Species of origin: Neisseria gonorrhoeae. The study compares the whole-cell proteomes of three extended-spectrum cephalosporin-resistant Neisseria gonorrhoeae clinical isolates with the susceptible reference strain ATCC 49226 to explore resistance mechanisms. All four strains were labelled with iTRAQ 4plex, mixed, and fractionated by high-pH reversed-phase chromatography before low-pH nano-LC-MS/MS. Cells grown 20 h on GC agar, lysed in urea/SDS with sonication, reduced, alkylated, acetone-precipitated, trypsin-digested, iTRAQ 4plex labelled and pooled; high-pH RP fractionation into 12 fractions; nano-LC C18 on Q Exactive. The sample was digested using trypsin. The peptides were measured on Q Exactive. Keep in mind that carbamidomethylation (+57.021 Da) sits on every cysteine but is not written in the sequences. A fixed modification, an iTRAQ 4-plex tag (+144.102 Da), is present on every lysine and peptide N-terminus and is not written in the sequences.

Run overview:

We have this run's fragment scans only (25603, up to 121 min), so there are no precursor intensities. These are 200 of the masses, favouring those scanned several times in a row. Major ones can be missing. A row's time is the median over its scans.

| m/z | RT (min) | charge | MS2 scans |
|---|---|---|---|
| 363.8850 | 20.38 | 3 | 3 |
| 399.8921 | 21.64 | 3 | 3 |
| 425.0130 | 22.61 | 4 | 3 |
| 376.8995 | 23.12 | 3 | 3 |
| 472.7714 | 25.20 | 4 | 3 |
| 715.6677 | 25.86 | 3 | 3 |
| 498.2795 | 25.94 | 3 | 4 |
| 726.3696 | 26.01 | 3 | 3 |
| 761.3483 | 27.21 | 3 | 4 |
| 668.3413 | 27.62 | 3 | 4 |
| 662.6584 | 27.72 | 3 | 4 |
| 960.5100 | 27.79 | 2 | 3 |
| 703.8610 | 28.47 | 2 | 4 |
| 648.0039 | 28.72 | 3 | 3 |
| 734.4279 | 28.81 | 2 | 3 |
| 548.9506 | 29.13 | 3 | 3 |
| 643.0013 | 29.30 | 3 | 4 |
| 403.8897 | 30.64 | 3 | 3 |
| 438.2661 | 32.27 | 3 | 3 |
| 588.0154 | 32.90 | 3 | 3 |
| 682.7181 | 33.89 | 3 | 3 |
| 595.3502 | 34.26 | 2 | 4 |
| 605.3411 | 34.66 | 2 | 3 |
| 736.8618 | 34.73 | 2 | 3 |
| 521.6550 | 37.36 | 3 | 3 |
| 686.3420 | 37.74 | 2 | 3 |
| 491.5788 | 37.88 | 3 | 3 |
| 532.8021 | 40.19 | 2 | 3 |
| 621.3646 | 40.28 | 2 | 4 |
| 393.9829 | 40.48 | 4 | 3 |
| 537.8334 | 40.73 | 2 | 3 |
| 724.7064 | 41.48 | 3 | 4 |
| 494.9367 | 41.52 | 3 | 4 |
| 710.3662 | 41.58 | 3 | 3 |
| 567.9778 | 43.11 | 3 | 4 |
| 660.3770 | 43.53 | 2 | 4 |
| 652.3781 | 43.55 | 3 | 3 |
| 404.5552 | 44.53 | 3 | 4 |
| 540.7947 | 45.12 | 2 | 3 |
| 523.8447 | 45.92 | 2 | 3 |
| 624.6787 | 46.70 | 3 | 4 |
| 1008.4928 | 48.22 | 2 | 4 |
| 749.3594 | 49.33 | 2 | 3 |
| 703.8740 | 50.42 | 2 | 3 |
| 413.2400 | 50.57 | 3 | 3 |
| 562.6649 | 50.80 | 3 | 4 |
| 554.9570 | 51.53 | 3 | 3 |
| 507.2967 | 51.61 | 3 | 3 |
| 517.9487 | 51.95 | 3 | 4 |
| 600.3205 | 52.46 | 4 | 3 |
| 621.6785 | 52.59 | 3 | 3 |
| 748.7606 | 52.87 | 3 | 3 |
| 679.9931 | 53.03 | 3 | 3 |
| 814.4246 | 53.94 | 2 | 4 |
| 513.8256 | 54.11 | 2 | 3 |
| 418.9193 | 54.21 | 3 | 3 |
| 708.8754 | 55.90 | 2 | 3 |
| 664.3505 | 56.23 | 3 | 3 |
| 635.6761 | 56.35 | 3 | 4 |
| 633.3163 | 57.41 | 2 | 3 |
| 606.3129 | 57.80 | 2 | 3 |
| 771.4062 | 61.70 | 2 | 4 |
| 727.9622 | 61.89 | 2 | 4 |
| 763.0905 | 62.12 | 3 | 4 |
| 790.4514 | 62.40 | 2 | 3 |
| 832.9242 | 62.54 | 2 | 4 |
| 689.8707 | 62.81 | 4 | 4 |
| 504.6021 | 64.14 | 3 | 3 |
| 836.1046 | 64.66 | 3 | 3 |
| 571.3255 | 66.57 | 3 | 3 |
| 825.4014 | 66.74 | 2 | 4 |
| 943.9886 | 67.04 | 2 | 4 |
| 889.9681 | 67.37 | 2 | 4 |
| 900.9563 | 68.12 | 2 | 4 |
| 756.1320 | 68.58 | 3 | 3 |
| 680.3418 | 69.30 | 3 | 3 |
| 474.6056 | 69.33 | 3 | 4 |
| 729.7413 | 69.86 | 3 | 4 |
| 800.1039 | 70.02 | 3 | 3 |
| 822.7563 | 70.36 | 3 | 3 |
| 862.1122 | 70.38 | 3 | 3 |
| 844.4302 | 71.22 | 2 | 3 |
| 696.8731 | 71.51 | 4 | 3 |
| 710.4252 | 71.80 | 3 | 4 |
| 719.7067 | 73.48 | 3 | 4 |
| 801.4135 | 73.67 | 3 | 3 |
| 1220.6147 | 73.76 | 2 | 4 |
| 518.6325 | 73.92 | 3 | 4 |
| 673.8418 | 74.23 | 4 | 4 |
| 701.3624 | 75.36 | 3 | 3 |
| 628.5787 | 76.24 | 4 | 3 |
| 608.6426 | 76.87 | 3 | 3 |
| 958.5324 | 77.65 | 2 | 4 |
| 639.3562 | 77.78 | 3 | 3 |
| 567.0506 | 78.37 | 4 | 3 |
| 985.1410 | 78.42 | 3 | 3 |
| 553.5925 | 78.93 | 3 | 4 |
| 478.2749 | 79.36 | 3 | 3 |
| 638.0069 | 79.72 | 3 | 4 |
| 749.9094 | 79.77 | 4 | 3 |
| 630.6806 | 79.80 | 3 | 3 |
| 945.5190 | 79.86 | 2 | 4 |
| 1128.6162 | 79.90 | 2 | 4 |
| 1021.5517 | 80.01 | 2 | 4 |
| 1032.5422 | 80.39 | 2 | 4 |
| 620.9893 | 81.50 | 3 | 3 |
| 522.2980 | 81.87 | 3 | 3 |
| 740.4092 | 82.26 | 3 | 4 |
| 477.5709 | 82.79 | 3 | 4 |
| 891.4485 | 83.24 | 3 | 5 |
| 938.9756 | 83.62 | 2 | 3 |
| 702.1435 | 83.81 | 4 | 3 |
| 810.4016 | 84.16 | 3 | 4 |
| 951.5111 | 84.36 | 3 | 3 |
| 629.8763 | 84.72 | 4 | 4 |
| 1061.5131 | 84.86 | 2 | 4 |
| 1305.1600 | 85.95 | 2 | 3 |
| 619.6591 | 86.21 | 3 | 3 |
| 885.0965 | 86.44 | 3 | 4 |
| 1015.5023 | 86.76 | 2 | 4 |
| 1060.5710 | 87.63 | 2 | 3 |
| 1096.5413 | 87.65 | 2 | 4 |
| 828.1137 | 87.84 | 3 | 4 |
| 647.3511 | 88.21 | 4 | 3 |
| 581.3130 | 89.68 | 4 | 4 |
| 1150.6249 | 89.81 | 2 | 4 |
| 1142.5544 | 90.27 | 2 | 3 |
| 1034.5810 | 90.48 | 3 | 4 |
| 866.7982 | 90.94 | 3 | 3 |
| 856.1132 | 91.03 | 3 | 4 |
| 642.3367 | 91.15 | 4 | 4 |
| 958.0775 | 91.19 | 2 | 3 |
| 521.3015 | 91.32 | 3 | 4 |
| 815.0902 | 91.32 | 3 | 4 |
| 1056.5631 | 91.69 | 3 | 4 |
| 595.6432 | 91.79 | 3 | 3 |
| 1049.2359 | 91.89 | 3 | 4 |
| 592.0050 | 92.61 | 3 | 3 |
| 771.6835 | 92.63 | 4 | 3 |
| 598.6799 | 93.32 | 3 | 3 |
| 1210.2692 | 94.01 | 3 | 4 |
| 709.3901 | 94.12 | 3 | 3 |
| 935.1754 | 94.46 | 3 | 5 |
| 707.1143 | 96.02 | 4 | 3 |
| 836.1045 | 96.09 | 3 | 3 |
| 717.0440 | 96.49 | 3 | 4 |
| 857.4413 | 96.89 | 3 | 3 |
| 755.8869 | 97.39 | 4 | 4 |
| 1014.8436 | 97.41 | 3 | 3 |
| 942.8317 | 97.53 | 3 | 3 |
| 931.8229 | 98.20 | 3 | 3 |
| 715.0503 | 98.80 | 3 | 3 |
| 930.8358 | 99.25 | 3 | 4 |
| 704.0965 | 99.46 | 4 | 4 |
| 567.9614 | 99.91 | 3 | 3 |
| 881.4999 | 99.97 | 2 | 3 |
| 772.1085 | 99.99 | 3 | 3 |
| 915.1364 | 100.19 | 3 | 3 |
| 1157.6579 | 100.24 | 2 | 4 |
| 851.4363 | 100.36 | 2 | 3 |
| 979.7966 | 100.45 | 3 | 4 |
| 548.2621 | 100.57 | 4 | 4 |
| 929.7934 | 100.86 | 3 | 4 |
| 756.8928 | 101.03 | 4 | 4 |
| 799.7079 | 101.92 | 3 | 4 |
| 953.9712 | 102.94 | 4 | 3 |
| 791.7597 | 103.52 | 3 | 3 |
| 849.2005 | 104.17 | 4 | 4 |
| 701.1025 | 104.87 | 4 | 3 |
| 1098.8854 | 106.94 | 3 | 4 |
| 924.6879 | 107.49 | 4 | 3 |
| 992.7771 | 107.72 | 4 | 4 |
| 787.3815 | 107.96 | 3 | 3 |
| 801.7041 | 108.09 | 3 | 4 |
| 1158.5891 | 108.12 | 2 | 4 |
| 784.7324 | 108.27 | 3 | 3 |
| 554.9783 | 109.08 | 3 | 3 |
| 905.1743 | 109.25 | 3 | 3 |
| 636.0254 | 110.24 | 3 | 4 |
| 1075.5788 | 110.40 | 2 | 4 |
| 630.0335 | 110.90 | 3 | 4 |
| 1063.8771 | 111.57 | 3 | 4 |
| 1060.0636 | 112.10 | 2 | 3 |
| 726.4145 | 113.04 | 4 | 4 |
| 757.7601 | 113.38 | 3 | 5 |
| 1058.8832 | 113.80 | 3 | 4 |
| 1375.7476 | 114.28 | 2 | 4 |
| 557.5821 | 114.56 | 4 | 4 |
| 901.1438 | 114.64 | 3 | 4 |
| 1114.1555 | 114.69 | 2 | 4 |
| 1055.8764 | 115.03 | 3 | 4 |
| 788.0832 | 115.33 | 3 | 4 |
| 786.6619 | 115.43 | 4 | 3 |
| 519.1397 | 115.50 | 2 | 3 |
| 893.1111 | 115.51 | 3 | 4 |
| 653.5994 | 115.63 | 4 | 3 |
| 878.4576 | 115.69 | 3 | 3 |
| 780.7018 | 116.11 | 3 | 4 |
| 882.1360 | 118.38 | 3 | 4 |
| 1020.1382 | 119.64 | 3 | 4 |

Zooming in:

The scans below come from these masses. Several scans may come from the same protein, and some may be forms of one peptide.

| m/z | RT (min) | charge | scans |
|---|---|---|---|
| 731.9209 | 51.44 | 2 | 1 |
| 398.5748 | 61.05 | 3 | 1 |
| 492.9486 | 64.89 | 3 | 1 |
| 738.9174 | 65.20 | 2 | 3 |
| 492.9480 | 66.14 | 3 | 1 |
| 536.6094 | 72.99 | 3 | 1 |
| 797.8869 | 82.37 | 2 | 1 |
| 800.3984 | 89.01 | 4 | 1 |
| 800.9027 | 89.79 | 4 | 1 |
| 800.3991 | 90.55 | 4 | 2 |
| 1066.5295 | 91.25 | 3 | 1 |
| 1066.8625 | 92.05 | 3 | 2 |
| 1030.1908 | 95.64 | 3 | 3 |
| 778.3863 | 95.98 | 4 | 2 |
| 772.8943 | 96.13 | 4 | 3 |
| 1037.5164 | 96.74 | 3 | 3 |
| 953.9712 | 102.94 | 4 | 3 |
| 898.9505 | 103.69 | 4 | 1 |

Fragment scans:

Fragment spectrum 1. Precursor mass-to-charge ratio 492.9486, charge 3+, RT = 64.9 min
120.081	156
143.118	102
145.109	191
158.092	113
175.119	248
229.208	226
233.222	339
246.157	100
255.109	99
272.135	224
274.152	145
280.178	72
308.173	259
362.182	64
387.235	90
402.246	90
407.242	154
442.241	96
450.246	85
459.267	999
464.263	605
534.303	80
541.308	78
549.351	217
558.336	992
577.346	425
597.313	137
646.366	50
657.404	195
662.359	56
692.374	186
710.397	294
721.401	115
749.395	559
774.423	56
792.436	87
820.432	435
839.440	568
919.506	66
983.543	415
Suggested sequence: YVGLN[+0.9840]GAVVGINR
Confidence in the match: 99%
Runners-up: nothing close
Peaks accounted for:
175.119 y(1)
402.246 y(3)
459.267 y(4)
558.336 y(5)
657.404 y(6)
308.173 b(1)
407.242 b(2)
464.263 b(3)
577.346 b(4)
692.374 b(5)
749.395 b(6)
820.432 b(7)
919.506 b(8)
158.092 y(1)-NH3
272.135 y(2)-NH3
442.241 y(4)-NH3
541.308 y(5)-NH3
280.178 a(1)
549.351 a(4)
721.401 a(6)
792.436 a(7)
145.109 whole tag

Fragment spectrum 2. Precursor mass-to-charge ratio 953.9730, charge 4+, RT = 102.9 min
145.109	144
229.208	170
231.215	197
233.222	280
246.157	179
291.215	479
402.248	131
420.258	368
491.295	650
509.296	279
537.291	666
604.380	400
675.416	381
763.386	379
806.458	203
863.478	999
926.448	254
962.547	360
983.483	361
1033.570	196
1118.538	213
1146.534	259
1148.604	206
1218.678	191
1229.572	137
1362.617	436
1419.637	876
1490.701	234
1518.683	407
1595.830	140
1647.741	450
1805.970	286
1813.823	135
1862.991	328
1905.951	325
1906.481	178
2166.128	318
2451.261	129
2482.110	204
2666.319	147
Suggested sequence: no confident match

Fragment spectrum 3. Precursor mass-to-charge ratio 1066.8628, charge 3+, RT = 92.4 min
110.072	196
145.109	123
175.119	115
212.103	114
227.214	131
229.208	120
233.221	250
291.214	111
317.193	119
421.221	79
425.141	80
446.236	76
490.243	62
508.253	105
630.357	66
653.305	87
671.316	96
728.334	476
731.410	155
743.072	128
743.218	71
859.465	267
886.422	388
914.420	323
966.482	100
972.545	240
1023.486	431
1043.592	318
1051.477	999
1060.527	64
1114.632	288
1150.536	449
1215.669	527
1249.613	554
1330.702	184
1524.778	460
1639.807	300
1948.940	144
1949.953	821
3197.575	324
Suggested sequence: FESYGWHVVPNVN[+0.9840]GHDTAAIQTAIEAAR
Confidence in the match: 90%
Runners-up: nothing close
Peaks accounted for:
175.119 y(1)
317.193 y(3)
446.236 y(4)
630.357 y(6)
731.410 y(7)
859.465 y(8)
972.545 y(9)
1043.592 y(10)
1114.632 y(11)
1215.669 y(12)
1330.702 y(13)
1524.778 y(15)
1639.807 y(16)
1949.953 y(19)
421.221 b(2)
508.253 b(3)
671.316 b(4)
728.334 b(5)
914.420 b(6)
1051.477 b(7)
1150.536 b(8)
1249.613 b(9)
966.482 y(19)-H2O++
490.243 b(3)-H2O
653.305 b(4)-H2O
886.422 a(6)
1023.486 a(7)
212.103 int PN
425.141 int N[+0.9840]GHD
110.072 imm(H)
145.109 whole tag

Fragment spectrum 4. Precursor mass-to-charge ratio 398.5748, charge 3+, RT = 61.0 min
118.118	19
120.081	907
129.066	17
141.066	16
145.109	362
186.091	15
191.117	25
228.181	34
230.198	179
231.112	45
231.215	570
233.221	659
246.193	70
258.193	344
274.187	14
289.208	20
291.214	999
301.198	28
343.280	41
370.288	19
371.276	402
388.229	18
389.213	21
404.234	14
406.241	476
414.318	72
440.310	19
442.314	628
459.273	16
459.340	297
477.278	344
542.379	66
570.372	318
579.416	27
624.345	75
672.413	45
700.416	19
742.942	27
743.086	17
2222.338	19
Suggested sequence: not identified

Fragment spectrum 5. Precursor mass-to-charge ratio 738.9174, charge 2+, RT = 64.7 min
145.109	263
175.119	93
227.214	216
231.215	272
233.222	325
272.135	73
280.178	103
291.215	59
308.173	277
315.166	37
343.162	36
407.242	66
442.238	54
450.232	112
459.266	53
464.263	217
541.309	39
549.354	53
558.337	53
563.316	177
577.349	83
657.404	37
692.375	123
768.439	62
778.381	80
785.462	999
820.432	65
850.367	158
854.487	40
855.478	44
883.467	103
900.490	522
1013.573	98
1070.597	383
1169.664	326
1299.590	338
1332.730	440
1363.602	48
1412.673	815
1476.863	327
The same neutral mass as scan 1, in a different charge state and at about the same time. The peaks in common include scan 1's b(3), b(4), b(5), b(7), y(1), y(4), y(5) and y(6).
Suggested sequence: YVGLN[+0.9840]GAVVGINR
Confidence in the match: 99%
Runners-up: nothing close
Peaks accounted for:
175.119 y(1)
459.266 y(4)
558.337 y(5)
657.404 y(6)
785.462 y(8)
900.490 y(9)
1013.573 y(10)
1070.597 y(11)
1169.664 y(12)
308.173 b(1)
407.242 b(2)
464.263 b(3)
577.349 b(4)
692.375 b(5)
820.432 b(7)
272.135 y(2)-NH3
442.238 y(4)-NH3
541.309 y(5)-NH3
768.439 y(8)-NH3
883.467 y(9)-NH3
280.178 a(1)
549.354 a(4)
343.162 int GLN[+0.9840]G
145.109 whole tag

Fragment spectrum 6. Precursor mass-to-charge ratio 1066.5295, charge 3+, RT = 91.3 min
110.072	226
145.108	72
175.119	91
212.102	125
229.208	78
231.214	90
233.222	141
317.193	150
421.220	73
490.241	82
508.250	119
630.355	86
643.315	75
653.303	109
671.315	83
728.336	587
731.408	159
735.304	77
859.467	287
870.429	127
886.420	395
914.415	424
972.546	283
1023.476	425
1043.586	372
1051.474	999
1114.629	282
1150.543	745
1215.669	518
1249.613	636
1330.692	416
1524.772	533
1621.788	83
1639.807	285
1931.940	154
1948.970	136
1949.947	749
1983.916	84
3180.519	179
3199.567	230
Compared with scan 3, this peptide measures about 1.00 Da lighter. Shared peaks include that scan's y(7), y(8), y(9), y(10), y(11), y(12), y(13) and y(15). Moved by the same mass: that scan's y(19) to 1948.970.
Suggested sequence: FESYGWHVVPNVNGHDTAAIQTAIEAAR
Confidence in the match: 99%
Runners-up: nothing close
Peaks accounted for:
175.119 y(1)
317.193 y(3)
630.355 y(6)
731.408 y(7)
859.467 y(8)
972.546 y(9)
1043.586 y(10)
1114.629 y(11)
1215.669 y(12)
1330.692 y(13)
1524.772 y(15)
1948.970 y(19)
421.220 b(2)
508.250 b(3)
671.315 b(4)
728.336 b(5)
914.415 b(6)
1051.474 b(7)
1150.543 b(8)
1249.613 b(9)
1621.788 y(16)-NH3
1931.940 y(19)-NH3
490.241 b(3)-H2O
653.303 b(4)-H2O
643.315 a(4)
886.420 a(6)
1023.476 a(7)
212.102 int PN
110.072 imm(H)
145.108 whole tag

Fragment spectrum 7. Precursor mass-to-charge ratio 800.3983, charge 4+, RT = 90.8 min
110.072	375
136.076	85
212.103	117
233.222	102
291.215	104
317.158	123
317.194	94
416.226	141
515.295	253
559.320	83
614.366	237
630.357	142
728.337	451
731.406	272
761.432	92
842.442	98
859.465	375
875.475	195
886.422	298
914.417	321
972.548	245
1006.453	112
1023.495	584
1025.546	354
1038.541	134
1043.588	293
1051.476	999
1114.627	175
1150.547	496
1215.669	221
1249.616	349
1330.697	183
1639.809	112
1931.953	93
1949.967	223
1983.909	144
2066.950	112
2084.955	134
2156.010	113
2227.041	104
The same neutral mass as scan 3, in a different charge state, but 2 min earlier. The peaks in common include that scan's y(8), y(9), y(10), y(11), y(12), y(13), y(16) and y(19).
Suggested sequence: FESYGWHVVPNVN[+0.9840]GHDTAAIQTAIEAAR
Confidence in the match: 95%
Runners-up: nothing close
Peaks accounted for:
317.194 y(3)
559.320 y(5)
630.357 y(6)
731.406 y(7)
859.465 y(8)
972.548 y(9)
1043.588 y(10)
1114.627 y(11)
1215.669 y(12)
1330.697 y(13)
1639.809 y(16)
1949.967 y(19)
728.337 b(5)
914.417 b(6)
1051.476 b(7)
1150.547 b(8)
1249.616 b(9)
1983.909 b(16)
2084.955 b(17)
2156.010 b(18)
2227.041 b(19)
842.442 y(8)-NH3
1931.953 y(19)-H2O
2066.950 b(17)-H2O
886.422 a(6)
212.103 int PN
110.072 imm(H)
136.076 imm(Y)

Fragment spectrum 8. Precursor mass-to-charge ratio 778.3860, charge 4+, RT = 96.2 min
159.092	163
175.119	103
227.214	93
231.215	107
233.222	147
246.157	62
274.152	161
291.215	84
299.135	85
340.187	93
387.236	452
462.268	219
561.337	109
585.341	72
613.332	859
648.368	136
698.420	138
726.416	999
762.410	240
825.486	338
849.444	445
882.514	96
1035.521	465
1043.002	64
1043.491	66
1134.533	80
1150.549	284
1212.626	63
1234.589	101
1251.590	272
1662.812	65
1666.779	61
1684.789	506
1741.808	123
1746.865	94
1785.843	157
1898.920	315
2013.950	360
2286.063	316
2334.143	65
Suggested sequence: not identified

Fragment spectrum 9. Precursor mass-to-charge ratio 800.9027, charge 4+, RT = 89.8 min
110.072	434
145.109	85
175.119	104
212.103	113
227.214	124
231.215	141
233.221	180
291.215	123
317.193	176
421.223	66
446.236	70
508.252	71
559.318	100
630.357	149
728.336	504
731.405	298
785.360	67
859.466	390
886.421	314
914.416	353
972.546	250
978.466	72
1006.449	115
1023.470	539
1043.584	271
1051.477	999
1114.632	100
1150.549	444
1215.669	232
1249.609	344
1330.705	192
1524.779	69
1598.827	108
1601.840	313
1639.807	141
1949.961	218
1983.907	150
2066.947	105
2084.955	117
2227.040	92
Suggested sequence: FESYGWHVVPNVN[+0.9840]GHDTAAIQTAIEAAR selected as M+2
Confidence in the match: 90%
Runners-up: nothing close
Peaks accounted for:
175.119 y(1)
317.193 y(3)
446.236 y(4)
559.318 y(5)
630.357 y(6)
731.405 y(7)
859.466 y(8)
972.546 y(9)
1043.584 y(10)
1114.632 y(11)
1215.669 y(12)
1330.705 y(13)
1524.779 y(15)
1639.807 y(16)
1949.961 y(19)
421.223 b(2)
508.252 b(3)
728.336 b(5)
914.416 b(6)
1051.477 b(7)
1150.549 b(8)
1249.609 b(9)
1983.907 b(16)
2084.955 b(17)
2227.040 b(19)
2066.947 b(17)-H2O
886.421 a(6)
212.103 int PN
110.072 imm(H)
145.109 whole tag

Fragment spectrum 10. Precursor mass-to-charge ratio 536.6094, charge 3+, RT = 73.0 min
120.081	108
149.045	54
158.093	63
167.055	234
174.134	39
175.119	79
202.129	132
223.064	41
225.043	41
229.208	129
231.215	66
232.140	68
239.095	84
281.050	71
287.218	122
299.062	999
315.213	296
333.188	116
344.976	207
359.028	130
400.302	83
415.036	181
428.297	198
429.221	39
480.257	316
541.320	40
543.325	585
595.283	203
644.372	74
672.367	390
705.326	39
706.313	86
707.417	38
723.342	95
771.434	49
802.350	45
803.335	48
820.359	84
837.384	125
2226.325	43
Suggested sequence: VDGWFTENIPQR selected as M+2
Confidence in the match: 30%
Runners-up: nothing close
Peaks accounted for:
175.119 y(1)
429.221 y(7)++
158.093 y(1)-NH3
120.081 imm(F)

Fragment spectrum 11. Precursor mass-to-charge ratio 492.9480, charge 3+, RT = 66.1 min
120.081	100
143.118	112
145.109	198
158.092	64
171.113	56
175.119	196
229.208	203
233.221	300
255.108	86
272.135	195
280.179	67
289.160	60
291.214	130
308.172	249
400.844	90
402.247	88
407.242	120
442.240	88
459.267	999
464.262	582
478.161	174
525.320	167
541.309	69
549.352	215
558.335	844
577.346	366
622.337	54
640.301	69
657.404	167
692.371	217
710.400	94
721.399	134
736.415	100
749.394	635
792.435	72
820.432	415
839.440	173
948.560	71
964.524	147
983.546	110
Same precursor as scan 1. Recurring here: scan 1's b(5), b(6), b(7), y(1), y(3), y(4), y(5) and y(6).
Suggested sequence: YVGLN[+0.9840]GAVVGINR
Confidence in the match: 99%
Runners-up: nothing close
Peaks accounted for:
175.119 y(1)
289.160 y(2)
402.247 y(3)
459.267 y(4)
558.335 y(5)
657.404 y(6)
308.172 b(1)
407.242 b(2)
464.262 b(3)
577.346 b(4)
692.371 b(5)
749.394 b(6)
820.432 b(7)
158.092 y(1)-NH3
272.135 y(2)-NH3
442.240 y(4)-NH3
541.309 y(5)-NH3
280.179 a(1)
549.352 a(4)
721.399 a(6)
792.435 a(7)
143.118 int GL-CO
171.113 int GL
145.109 whole tag

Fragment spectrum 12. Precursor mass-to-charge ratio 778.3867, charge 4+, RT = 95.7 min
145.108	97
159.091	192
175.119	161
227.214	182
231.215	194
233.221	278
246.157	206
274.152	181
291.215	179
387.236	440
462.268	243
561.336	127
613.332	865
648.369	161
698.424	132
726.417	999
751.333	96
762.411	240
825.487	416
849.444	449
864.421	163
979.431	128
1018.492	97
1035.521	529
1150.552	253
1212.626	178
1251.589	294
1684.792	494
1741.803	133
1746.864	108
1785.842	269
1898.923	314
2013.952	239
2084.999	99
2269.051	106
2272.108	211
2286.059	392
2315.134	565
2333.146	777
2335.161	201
Suggested sequence: unidentified

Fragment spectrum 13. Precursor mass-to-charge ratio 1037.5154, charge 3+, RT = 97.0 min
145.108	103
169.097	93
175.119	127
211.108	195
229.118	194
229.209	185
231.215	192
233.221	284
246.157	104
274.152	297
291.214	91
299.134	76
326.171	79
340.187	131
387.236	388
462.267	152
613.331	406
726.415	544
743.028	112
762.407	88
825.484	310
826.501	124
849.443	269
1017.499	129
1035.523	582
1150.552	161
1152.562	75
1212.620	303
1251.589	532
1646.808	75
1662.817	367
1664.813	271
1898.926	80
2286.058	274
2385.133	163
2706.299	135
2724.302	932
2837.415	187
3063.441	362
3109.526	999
Suggested sequence: no reliable match

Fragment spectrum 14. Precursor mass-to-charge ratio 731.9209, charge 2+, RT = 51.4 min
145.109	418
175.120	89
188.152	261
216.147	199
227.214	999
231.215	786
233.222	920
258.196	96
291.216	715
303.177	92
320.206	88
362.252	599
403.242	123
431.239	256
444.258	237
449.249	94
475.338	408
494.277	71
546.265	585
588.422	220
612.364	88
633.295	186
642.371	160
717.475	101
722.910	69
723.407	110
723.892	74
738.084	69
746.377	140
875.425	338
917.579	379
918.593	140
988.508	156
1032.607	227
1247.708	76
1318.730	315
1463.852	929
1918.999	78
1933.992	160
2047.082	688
Suggested sequence: ASQN[+0.9840]SIEILAK
Confidence in the match: 99%
Runners-up: nothing close
Peaks accounted for:
291.216 y(1)
362.252 y(2)
475.338 y(3)
588.422 y(4)
917.579 y(7)
1032.607 y(8)
1247.708 y(10)
216.147 b(1)
303.177 b(2)
431.239 b(3)
546.265 b(4)
633.295 b(5)
746.377 b(6)
875.425 b(7)
988.508 b(8)
188.152 a(1)
403.242 a(3)
722.910 precursor-H2O++
723.407 precursor-NH3++
145.109 whole tag

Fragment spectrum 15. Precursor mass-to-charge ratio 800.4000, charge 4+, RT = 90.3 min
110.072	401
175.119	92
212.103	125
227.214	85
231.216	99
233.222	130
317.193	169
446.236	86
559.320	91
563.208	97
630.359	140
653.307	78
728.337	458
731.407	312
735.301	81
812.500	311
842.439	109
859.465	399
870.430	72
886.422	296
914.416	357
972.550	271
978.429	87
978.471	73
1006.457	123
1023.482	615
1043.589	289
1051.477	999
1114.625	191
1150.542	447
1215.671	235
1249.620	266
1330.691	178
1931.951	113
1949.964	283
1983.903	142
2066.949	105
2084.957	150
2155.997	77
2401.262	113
The same neutral mass as scan 3, in a different charge state, but 2 min earlier. The peaks in common include that scan's y(7), y(8), y(9), y(10), y(11), y(12), y(13) and y(19).
Suggested sequence: FESYGWHVVPNVN[+0.9840]GHDTAAIQTAIEAAR
Confidence in the match: 80%
Runners-up: FESYGWHVVPN[+0.9840]VNGHDTAAIQTAIEAAR (10%)
Peaks accounted for, assuming the first:
175.119 y(1)
317.193 y(3)
446.236 y(4)
559.320 y(5)
630.359 y(6)
731.407 y(7)
859.465 y(8)
972.550 y(9)
1043.589 y(10)
1114.625 y(11)
1215.671 y(12)
1330.691 y(13)
1949.964 y(19)
728.337 b(5)
914.416 b(6)
1051.477 b(7)
1150.542 b(8)
1249.620 b(9)
1983.903 b(16)
2084.957 b(17)
2155.997 b(18)
842.439 y(8)-NH3
1931.951 y(19)-H2O
653.307 b(4)-H2O
2066.949 b(17)-H2O
886.422 a(6)
1023.482 a(7)
212.103 int PN
110.072 imm(H)

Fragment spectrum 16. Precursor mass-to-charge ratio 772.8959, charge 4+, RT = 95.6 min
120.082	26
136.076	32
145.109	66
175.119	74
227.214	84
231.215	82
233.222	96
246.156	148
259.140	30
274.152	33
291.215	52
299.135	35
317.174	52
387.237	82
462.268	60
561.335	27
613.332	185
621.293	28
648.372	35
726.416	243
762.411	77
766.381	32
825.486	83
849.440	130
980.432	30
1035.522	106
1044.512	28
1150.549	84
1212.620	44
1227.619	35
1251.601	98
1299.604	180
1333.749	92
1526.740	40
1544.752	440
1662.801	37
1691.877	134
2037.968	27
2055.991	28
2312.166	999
Suggested sequence: ELPELVGGSADLTPSNLTDWSNSVSVTR
Confidence in the match: 99%
Runners-up: nothing close
Peaks accounted for:
175.119 y(1)
462.268 y(4)
561.335 y(5)
648.372 y(6)
762.411 y(7)
849.440 y(8)
1035.522 y(9)
1150.549 y(10)
1251.601 y(11)
1662.801 y(15)
274.152 b(1)
387.237 b(2)
613.332 b(4)
726.416 b(5)
825.486 b(6)
1212.620 b(11)
259.140 y(2)-NH3
246.156 a(1)
299.135 int PSN
145.109 whole tag

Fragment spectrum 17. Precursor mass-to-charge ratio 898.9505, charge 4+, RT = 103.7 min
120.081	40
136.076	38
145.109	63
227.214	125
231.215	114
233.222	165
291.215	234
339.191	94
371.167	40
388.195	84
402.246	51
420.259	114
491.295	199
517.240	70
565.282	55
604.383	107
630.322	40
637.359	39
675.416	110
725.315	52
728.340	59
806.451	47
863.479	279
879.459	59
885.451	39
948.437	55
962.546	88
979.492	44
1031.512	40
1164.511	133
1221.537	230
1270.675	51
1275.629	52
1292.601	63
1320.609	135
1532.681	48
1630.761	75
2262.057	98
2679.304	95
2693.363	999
Suggested sequence: GHPEYGYTDGVETTTGPLGQGIANAVGMALAEK
Confidence in the match: 99%
Runners-up: nothing close
Peaks accounted for:
291.215 y(1)
420.259 y(2)
491.295 y(3)
604.383 y(4)
675.416 y(5)
806.451 y(6)
863.479 y(7)
962.546 y(8)
339.191 b(2)
565.282 b(4)
728.340 b(5)
948.437 b(7)
1164.511 b(9)
1221.537 b(10)
1320.609 b(11)
725.315 b(12)++
2262.057 b(21)
402.246 y(2)-H2O
1532.681 b(13)-H2O
1292.601 a(11)
136.076 imm(Y)
145.109 whole tag

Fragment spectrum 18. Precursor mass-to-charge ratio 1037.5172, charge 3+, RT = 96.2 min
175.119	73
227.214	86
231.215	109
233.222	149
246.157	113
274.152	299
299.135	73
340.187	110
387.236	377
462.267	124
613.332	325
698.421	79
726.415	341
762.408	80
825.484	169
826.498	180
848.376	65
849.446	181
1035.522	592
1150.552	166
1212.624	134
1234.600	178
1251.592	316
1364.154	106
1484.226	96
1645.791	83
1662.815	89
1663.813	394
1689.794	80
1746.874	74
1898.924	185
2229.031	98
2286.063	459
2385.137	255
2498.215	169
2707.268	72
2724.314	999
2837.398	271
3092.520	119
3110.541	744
Against scan 16, the neutral mass is about 21.98 Da heavier. Shared peaks include that scan's y(1), y(4), y(7), y(8), y(9), y(10), y(11) and y(15). Moved by the same mass: that scan's b(11) to 1234.600.
Suggested sequence: ELPELVGGSADLTPSNLTDWSNSVSVTR and a sodium ion in place of a proton (+21.982 Da), position not fixed by the fragments
Confidence in the match: 90%
Runners-up: nothing close
Peaks accounted for:
175.119 y(1)
462.267 y(4)
762.408 y(7)
849.446 y(8)
1035.522 y(9)
1150.552 y(10)
1251.592 y(11)
1662.815 y(15)
2229.031 y(21)
2286.063 y(22)
2385.137 y(23)
2498.215 y(24)
2724.314 y(26)
2837.398 y(27)
274.152 b(1)
387.236 b(2)
613.332 b(4)
726.415 b(5)
825.484 b(6)
1234.600 b(11)
1746.874 b(16)
1645.791 y(15)-NH3
2707.268 y(26)-NH3
246.157 a(1)
698.421 a(5)
3110.541 precursor
299.135 int PSN
340.187 int LPE

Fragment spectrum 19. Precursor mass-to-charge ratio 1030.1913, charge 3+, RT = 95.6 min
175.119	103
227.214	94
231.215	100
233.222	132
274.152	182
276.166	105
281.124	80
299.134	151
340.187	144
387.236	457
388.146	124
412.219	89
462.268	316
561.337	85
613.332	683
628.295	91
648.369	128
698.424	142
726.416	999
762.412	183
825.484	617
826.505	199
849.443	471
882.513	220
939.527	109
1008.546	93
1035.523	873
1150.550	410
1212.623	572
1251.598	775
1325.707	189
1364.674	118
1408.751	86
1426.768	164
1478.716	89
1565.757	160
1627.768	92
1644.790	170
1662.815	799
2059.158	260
Same neutral mass as scan 16, in a different charge state and at about the same time. Recurring here: scan 16's y(5), y(6), y(7), y(8), y(9), y(10), y(11) and y(15).
Suggested sequence: ELPELVGGSADLTPSNLTDWSNSVSVTR
Confidence in the match: 99%
Runners-up: nothing close
Peaks accounted for:
175.119 y(1)
276.166 y(2)
462.268 y(4)
561.337 y(5)
648.369 y(6)
762.412 y(7)
849.443 y(8)
1035.523 y(9)
1150.550 y(10)
1251.598 y(11)
1364.674 y(12)
1478.716 y(13)
1565.757 y(14)
1662.815 y(15)
274.152 b(1)
387.236 b(2)
613.332 b(4)
726.416 b(5)
825.484 b(6)
882.513 b(7)
939.527 b(8)
1212.623 b(11)
1325.707 b(12)
1426.768 b(13)
1644.790 y(15)-H2O
1008.546 b(9)-H2O
1408.751 b(13)-H2O
698.424 a(5)
281.124 int PSN-H2O
299.134 int PSN
340.187 int LPE
412.219 int PSNL
628.295 int PSNLTD

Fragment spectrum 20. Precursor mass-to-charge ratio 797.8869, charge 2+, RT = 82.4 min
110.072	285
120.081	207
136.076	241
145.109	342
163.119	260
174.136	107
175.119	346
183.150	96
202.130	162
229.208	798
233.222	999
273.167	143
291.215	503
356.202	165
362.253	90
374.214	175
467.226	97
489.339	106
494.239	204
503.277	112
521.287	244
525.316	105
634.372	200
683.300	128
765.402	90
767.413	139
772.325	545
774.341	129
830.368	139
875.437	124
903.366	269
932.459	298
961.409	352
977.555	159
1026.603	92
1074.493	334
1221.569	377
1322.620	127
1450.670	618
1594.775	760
Suggested sequence: GATFLMFSEYER
Confidence in the match: 99%
Runners-up: nothing close
Peaks accounted for:
175.119 y(1)
467.226 y(3)
683.300 y(5)
830.368 y(6)
961.409 y(7)
1074.493 y(8)
1221.569 y(9)
1322.620 y(10)
202.130 b(1)
273.167 b(2)
374.214 b(3)
521.287 b(4)
634.372 b(5)
765.402 b(6)
356.202 b(3)-H2O
503.277 b(4)-H2O
174.136 a(1)
1594.775 precursor
120.081 imm(F)
136.076 imm(Y)
145.109 whole tag

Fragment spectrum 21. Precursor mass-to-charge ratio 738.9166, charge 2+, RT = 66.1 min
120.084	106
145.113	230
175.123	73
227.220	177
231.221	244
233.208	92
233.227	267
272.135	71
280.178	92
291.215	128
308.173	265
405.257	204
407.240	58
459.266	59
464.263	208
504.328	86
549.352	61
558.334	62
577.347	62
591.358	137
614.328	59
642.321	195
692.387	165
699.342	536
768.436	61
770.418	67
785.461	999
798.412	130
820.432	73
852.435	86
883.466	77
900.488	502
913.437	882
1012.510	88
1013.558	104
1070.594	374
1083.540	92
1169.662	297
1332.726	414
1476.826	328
Same precursor as scan 5. Recurring here: scan 5's b(4), b(7), y(4), y(5), y(8), y(9), y(11) and y(12).
Suggested sequence: YVGLN[+0.9840]GAVVGINR
Confidence in the match: 99%
Runners-up: nothing close
Peaks accounted for:
459.266 y(4)
558.334 y(5)
785.461 y(8)
900.488 y(9)
1070.594 y(11)
1169.662 y(12)
308.173 b(1)
407.240 b(2)
464.263 b(3)
577.347 b(4)
820.432 b(7)
272.135 y(2)-NH3
768.436 y(8)-NH3
883.466 y(9)-NH3
280.178 a(1)
549.352 a(4)
1476.826 precursor

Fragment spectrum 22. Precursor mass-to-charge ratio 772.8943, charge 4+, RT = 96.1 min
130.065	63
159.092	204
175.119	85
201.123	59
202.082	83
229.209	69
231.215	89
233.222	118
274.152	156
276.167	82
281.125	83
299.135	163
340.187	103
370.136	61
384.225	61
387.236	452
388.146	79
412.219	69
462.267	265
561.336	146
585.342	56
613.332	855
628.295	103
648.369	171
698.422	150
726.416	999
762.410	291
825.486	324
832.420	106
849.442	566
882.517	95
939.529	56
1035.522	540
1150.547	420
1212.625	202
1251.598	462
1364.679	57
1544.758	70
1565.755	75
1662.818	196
The same neutral mass as scan 19, at another charge and at about the same time. Recurring here: scan 19's y(7), y(8), y(9), y(10), y(11), y(12), y(14) and y(15).
Suggested sequence: ELPELVGGSADLTPSNLTDWSNSVSVTR
Confidence in the match: 99%
Runners-up: nothing close
Peaks accounted for:
175.119 y(1)
276.167 y(2)
462.267 y(4)
561.336 y(5)
648.369 y(6)
762.410 y(7)
849.442 y(8)
1035.522 y(9)
1150.547 y(10)
1251.598 y(11)
1364.679 y(12)
1565.755 y(14)
1662.818 y(15)
274.152 b(1)
387.236 b(2)
613.332 b(4)
726.416 b(5)
825.486 b(6)
939.529 b(8)
1212.625 b(11)
832.420 y(8)-NH3
698.422 a(5)
201.123 int VT
202.082 int SN
281.125 int PSN-H2O
299.135 int PSN
340.187 int LPE
412.219 int PSNL
628.295 int PSNLTD
159.092 imm(W)

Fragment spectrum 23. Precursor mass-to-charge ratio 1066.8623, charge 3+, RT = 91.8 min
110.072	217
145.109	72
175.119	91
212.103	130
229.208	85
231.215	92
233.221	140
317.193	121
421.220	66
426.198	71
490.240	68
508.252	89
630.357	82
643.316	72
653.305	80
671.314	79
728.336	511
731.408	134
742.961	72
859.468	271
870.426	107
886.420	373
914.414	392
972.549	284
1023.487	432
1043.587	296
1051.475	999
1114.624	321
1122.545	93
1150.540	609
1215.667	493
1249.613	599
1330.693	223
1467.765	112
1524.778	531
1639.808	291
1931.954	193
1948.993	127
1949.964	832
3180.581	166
Same neutral mass as scan 7, in a different charge state. The peaks in common include that scan's y(8), y(9), y(10), y(11), y(12), y(13), y(16) and y(19).
Suggested sequence: FESYGWHVVPNVN[+0.9840]GHDTAAIQTAIEAAR
Confidence in the match: 98%
Runners-up: nothing close
Peaks accounted for:
175.119 y(1)
317.193 y(3)
630.357 y(6)
731.408 y(7)
859.468 y(8)
972.549 y(9)
1043.587 y(10)
1114.624 y(11)
1215.667 y(12)
1330.693 y(13)
1467.765 y(14)
1524.778 y(15)
1639.808 y(16)
1949.964 y(19)
421.220 b(2)
508.252 b(3)
671.314 b(4)
728.336 b(5)
914.414 b(6)
1051.475 b(7)
1150.540 b(8)
1249.613 b(9)
1931.954 y(19)-H2O
490.240 b(3)-H2O
653.305 b(4)-H2O
643.316 a(4)
886.420 a(6)
1023.487 a(7)
1122.545 a(8)
212.103 int PN
426.198 int PNVN[+0.9840]
110.072 imm(H)
145.109 whole tag

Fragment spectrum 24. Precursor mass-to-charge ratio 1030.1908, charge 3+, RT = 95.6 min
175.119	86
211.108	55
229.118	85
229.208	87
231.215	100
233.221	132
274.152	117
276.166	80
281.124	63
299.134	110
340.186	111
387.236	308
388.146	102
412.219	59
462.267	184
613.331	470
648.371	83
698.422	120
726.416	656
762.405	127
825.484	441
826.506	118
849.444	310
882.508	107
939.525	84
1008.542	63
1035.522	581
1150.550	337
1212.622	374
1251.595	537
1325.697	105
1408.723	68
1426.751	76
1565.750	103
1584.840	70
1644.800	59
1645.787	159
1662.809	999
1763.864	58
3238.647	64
The same precursor as scan 19 and at about the same time. The peaks in common include scan 19's y(6), y(7), y(8), y(9), y(10), y(11), y(14) and y(15).
Suggested sequence: ELPELVGGSADLTPSNLTDWSNSVSVTR
Confidence in the match: 99%
Runners-up: nothing close
Peaks accounted for:
175.119 y(1)
276.166 y(2)
462.267 y(4)
648.371 y(6)
762.405 y(7)
849.444 y(8)
1035.522 y(9)
1150.550 y(10)
1251.595 y(11)
1565.750 y(14)
1662.809 y(15)
1763.864 y(16)
274.152 b(1)
387.236 b(2)
613.331 b(4)
726.416 b(5)
825.484 b(6)
882.508 b(7)
939.525 b(8)
1212.622 b(11)
1325.697 b(12)
1426.751 b(13)
1644.800 y(15)-H2O
1645.787 y(15)-NH3
1008.542 b(9)-H2O
698.422 a(5)
229.118 int DL
281.124 int PSN-H2O
299.134 int PSN
340.186 int LPE
412.219 int PSNL

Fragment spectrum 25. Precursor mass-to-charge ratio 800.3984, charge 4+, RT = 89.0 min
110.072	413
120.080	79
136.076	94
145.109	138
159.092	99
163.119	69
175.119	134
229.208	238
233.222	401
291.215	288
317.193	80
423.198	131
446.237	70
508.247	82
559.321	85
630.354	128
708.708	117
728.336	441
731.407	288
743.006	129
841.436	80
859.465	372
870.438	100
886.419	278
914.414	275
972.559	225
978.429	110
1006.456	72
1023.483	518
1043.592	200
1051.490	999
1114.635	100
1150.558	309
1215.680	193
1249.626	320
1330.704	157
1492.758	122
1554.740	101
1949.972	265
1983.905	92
The same precursor as scan 7, but 2 min earlier. Shared peaks include that scan's y(7), y(8), y(9), y(10), y(11), y(12), y(13) and y(19).
Suggested sequence: FESYGWHVVPNVN[+0.9840]GHDTAAIQTAIEAAR
Confidence in the match: 80%
Runners-up: FESYGWHVVPN[+0.9840]VNGHDTAAIQTAIEAAR (10%)
Peaks accounted for, assuming the first:
175.119 y(1)
317.193 y(3)
446.237 y(4)
559.321 y(5)
630.354 y(6)
731.407 y(7)
859.465 y(8)
972.559 y(9)
1043.592 y(10)
1114.635 y(11)
1215.680 y(12)
1330.704 y(13)
1949.972 y(19)
508.247 b(3)
728.336 b(5)
914.414 b(6)
1051.490 b(7)
1150.558 b(8)
1249.626 b(9)
1983.905 b(16)
743.006 b(19)+++
841.436 y(8)-H2O
886.419 a(6)
1023.483 a(7)
110.072 imm(H)
120.080 imm(F)
136.076 imm(Y)
159.092 imm(W)
145.109 whole tag

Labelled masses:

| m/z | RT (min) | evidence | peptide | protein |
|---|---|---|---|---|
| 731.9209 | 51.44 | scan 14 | ASQN[+0.9840]SIEILAK | tkt |
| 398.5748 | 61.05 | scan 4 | unassigned | - |
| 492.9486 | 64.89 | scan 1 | YVGLN[+0.9840]GAVVGINR | tkt |
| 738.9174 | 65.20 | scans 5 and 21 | YVGLN[+0.9840]GAVVGINR | tkt |
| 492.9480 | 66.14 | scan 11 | YVGLN[+0.9840]GAVVGINR | tkt |
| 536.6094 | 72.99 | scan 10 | VDGWFTENIPQR selected as M+2 (only a guess) | tkt, if the peptide is right |
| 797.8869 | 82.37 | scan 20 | GATFLMFSEYER | tkt |
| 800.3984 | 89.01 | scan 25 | FESYGWHVVPNVN[+0.9840]GHDTAAIQTAIEAAR (uncertain) | tkt |
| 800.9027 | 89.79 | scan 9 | FESYGWHVVPNVN[+0.9840]GHDTAAIQTAIEAAR selected as M+2 | tkt |
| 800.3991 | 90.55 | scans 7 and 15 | FESYGWHVVPNVN[+0.9840]GHDTAAIQTAIEAAR | tkt |
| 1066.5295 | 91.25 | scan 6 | FESYGWHVVPNVNGHDTAAIQTAIEAAR | tkt |
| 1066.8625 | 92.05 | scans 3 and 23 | FESYGWHVVPNVN[+0.9840]GHDTAAIQTAIEAAR | tkt |
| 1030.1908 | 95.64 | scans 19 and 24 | ELPELVGGSADLTPSNLTDWSNSVSVTR | tkt |
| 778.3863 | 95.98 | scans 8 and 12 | unassigned | - |
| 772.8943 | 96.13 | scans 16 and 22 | ELPELVGGSADLTPSNLTDWSNSVSVTR | tkt |
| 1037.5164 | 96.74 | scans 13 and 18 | ELPELVGGSADLTPSNLTDWSNSVSVTR, carrying a sodium ion in place of a proton (+21.982 Da) at an undetermined site | tkt |
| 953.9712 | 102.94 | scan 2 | unassigned | - |
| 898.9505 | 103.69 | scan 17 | GHPEYGYTDGVETTTGPLGQGIANAVGMALAEK | tkt |

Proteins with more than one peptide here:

- Scans 1, 3, 5, 6, 7, 9, 11, 14, 15, 16, 17, 18, 19, 20, 21, 22, 23, 24 and 25: 6 peptides of Transketolase (tkt, A0A1D3I9P0). These scans cover residues 96-128, 202-229, 357-395, 428-439 and 618-630 of its 659 residues. Scan 10 may belong here too.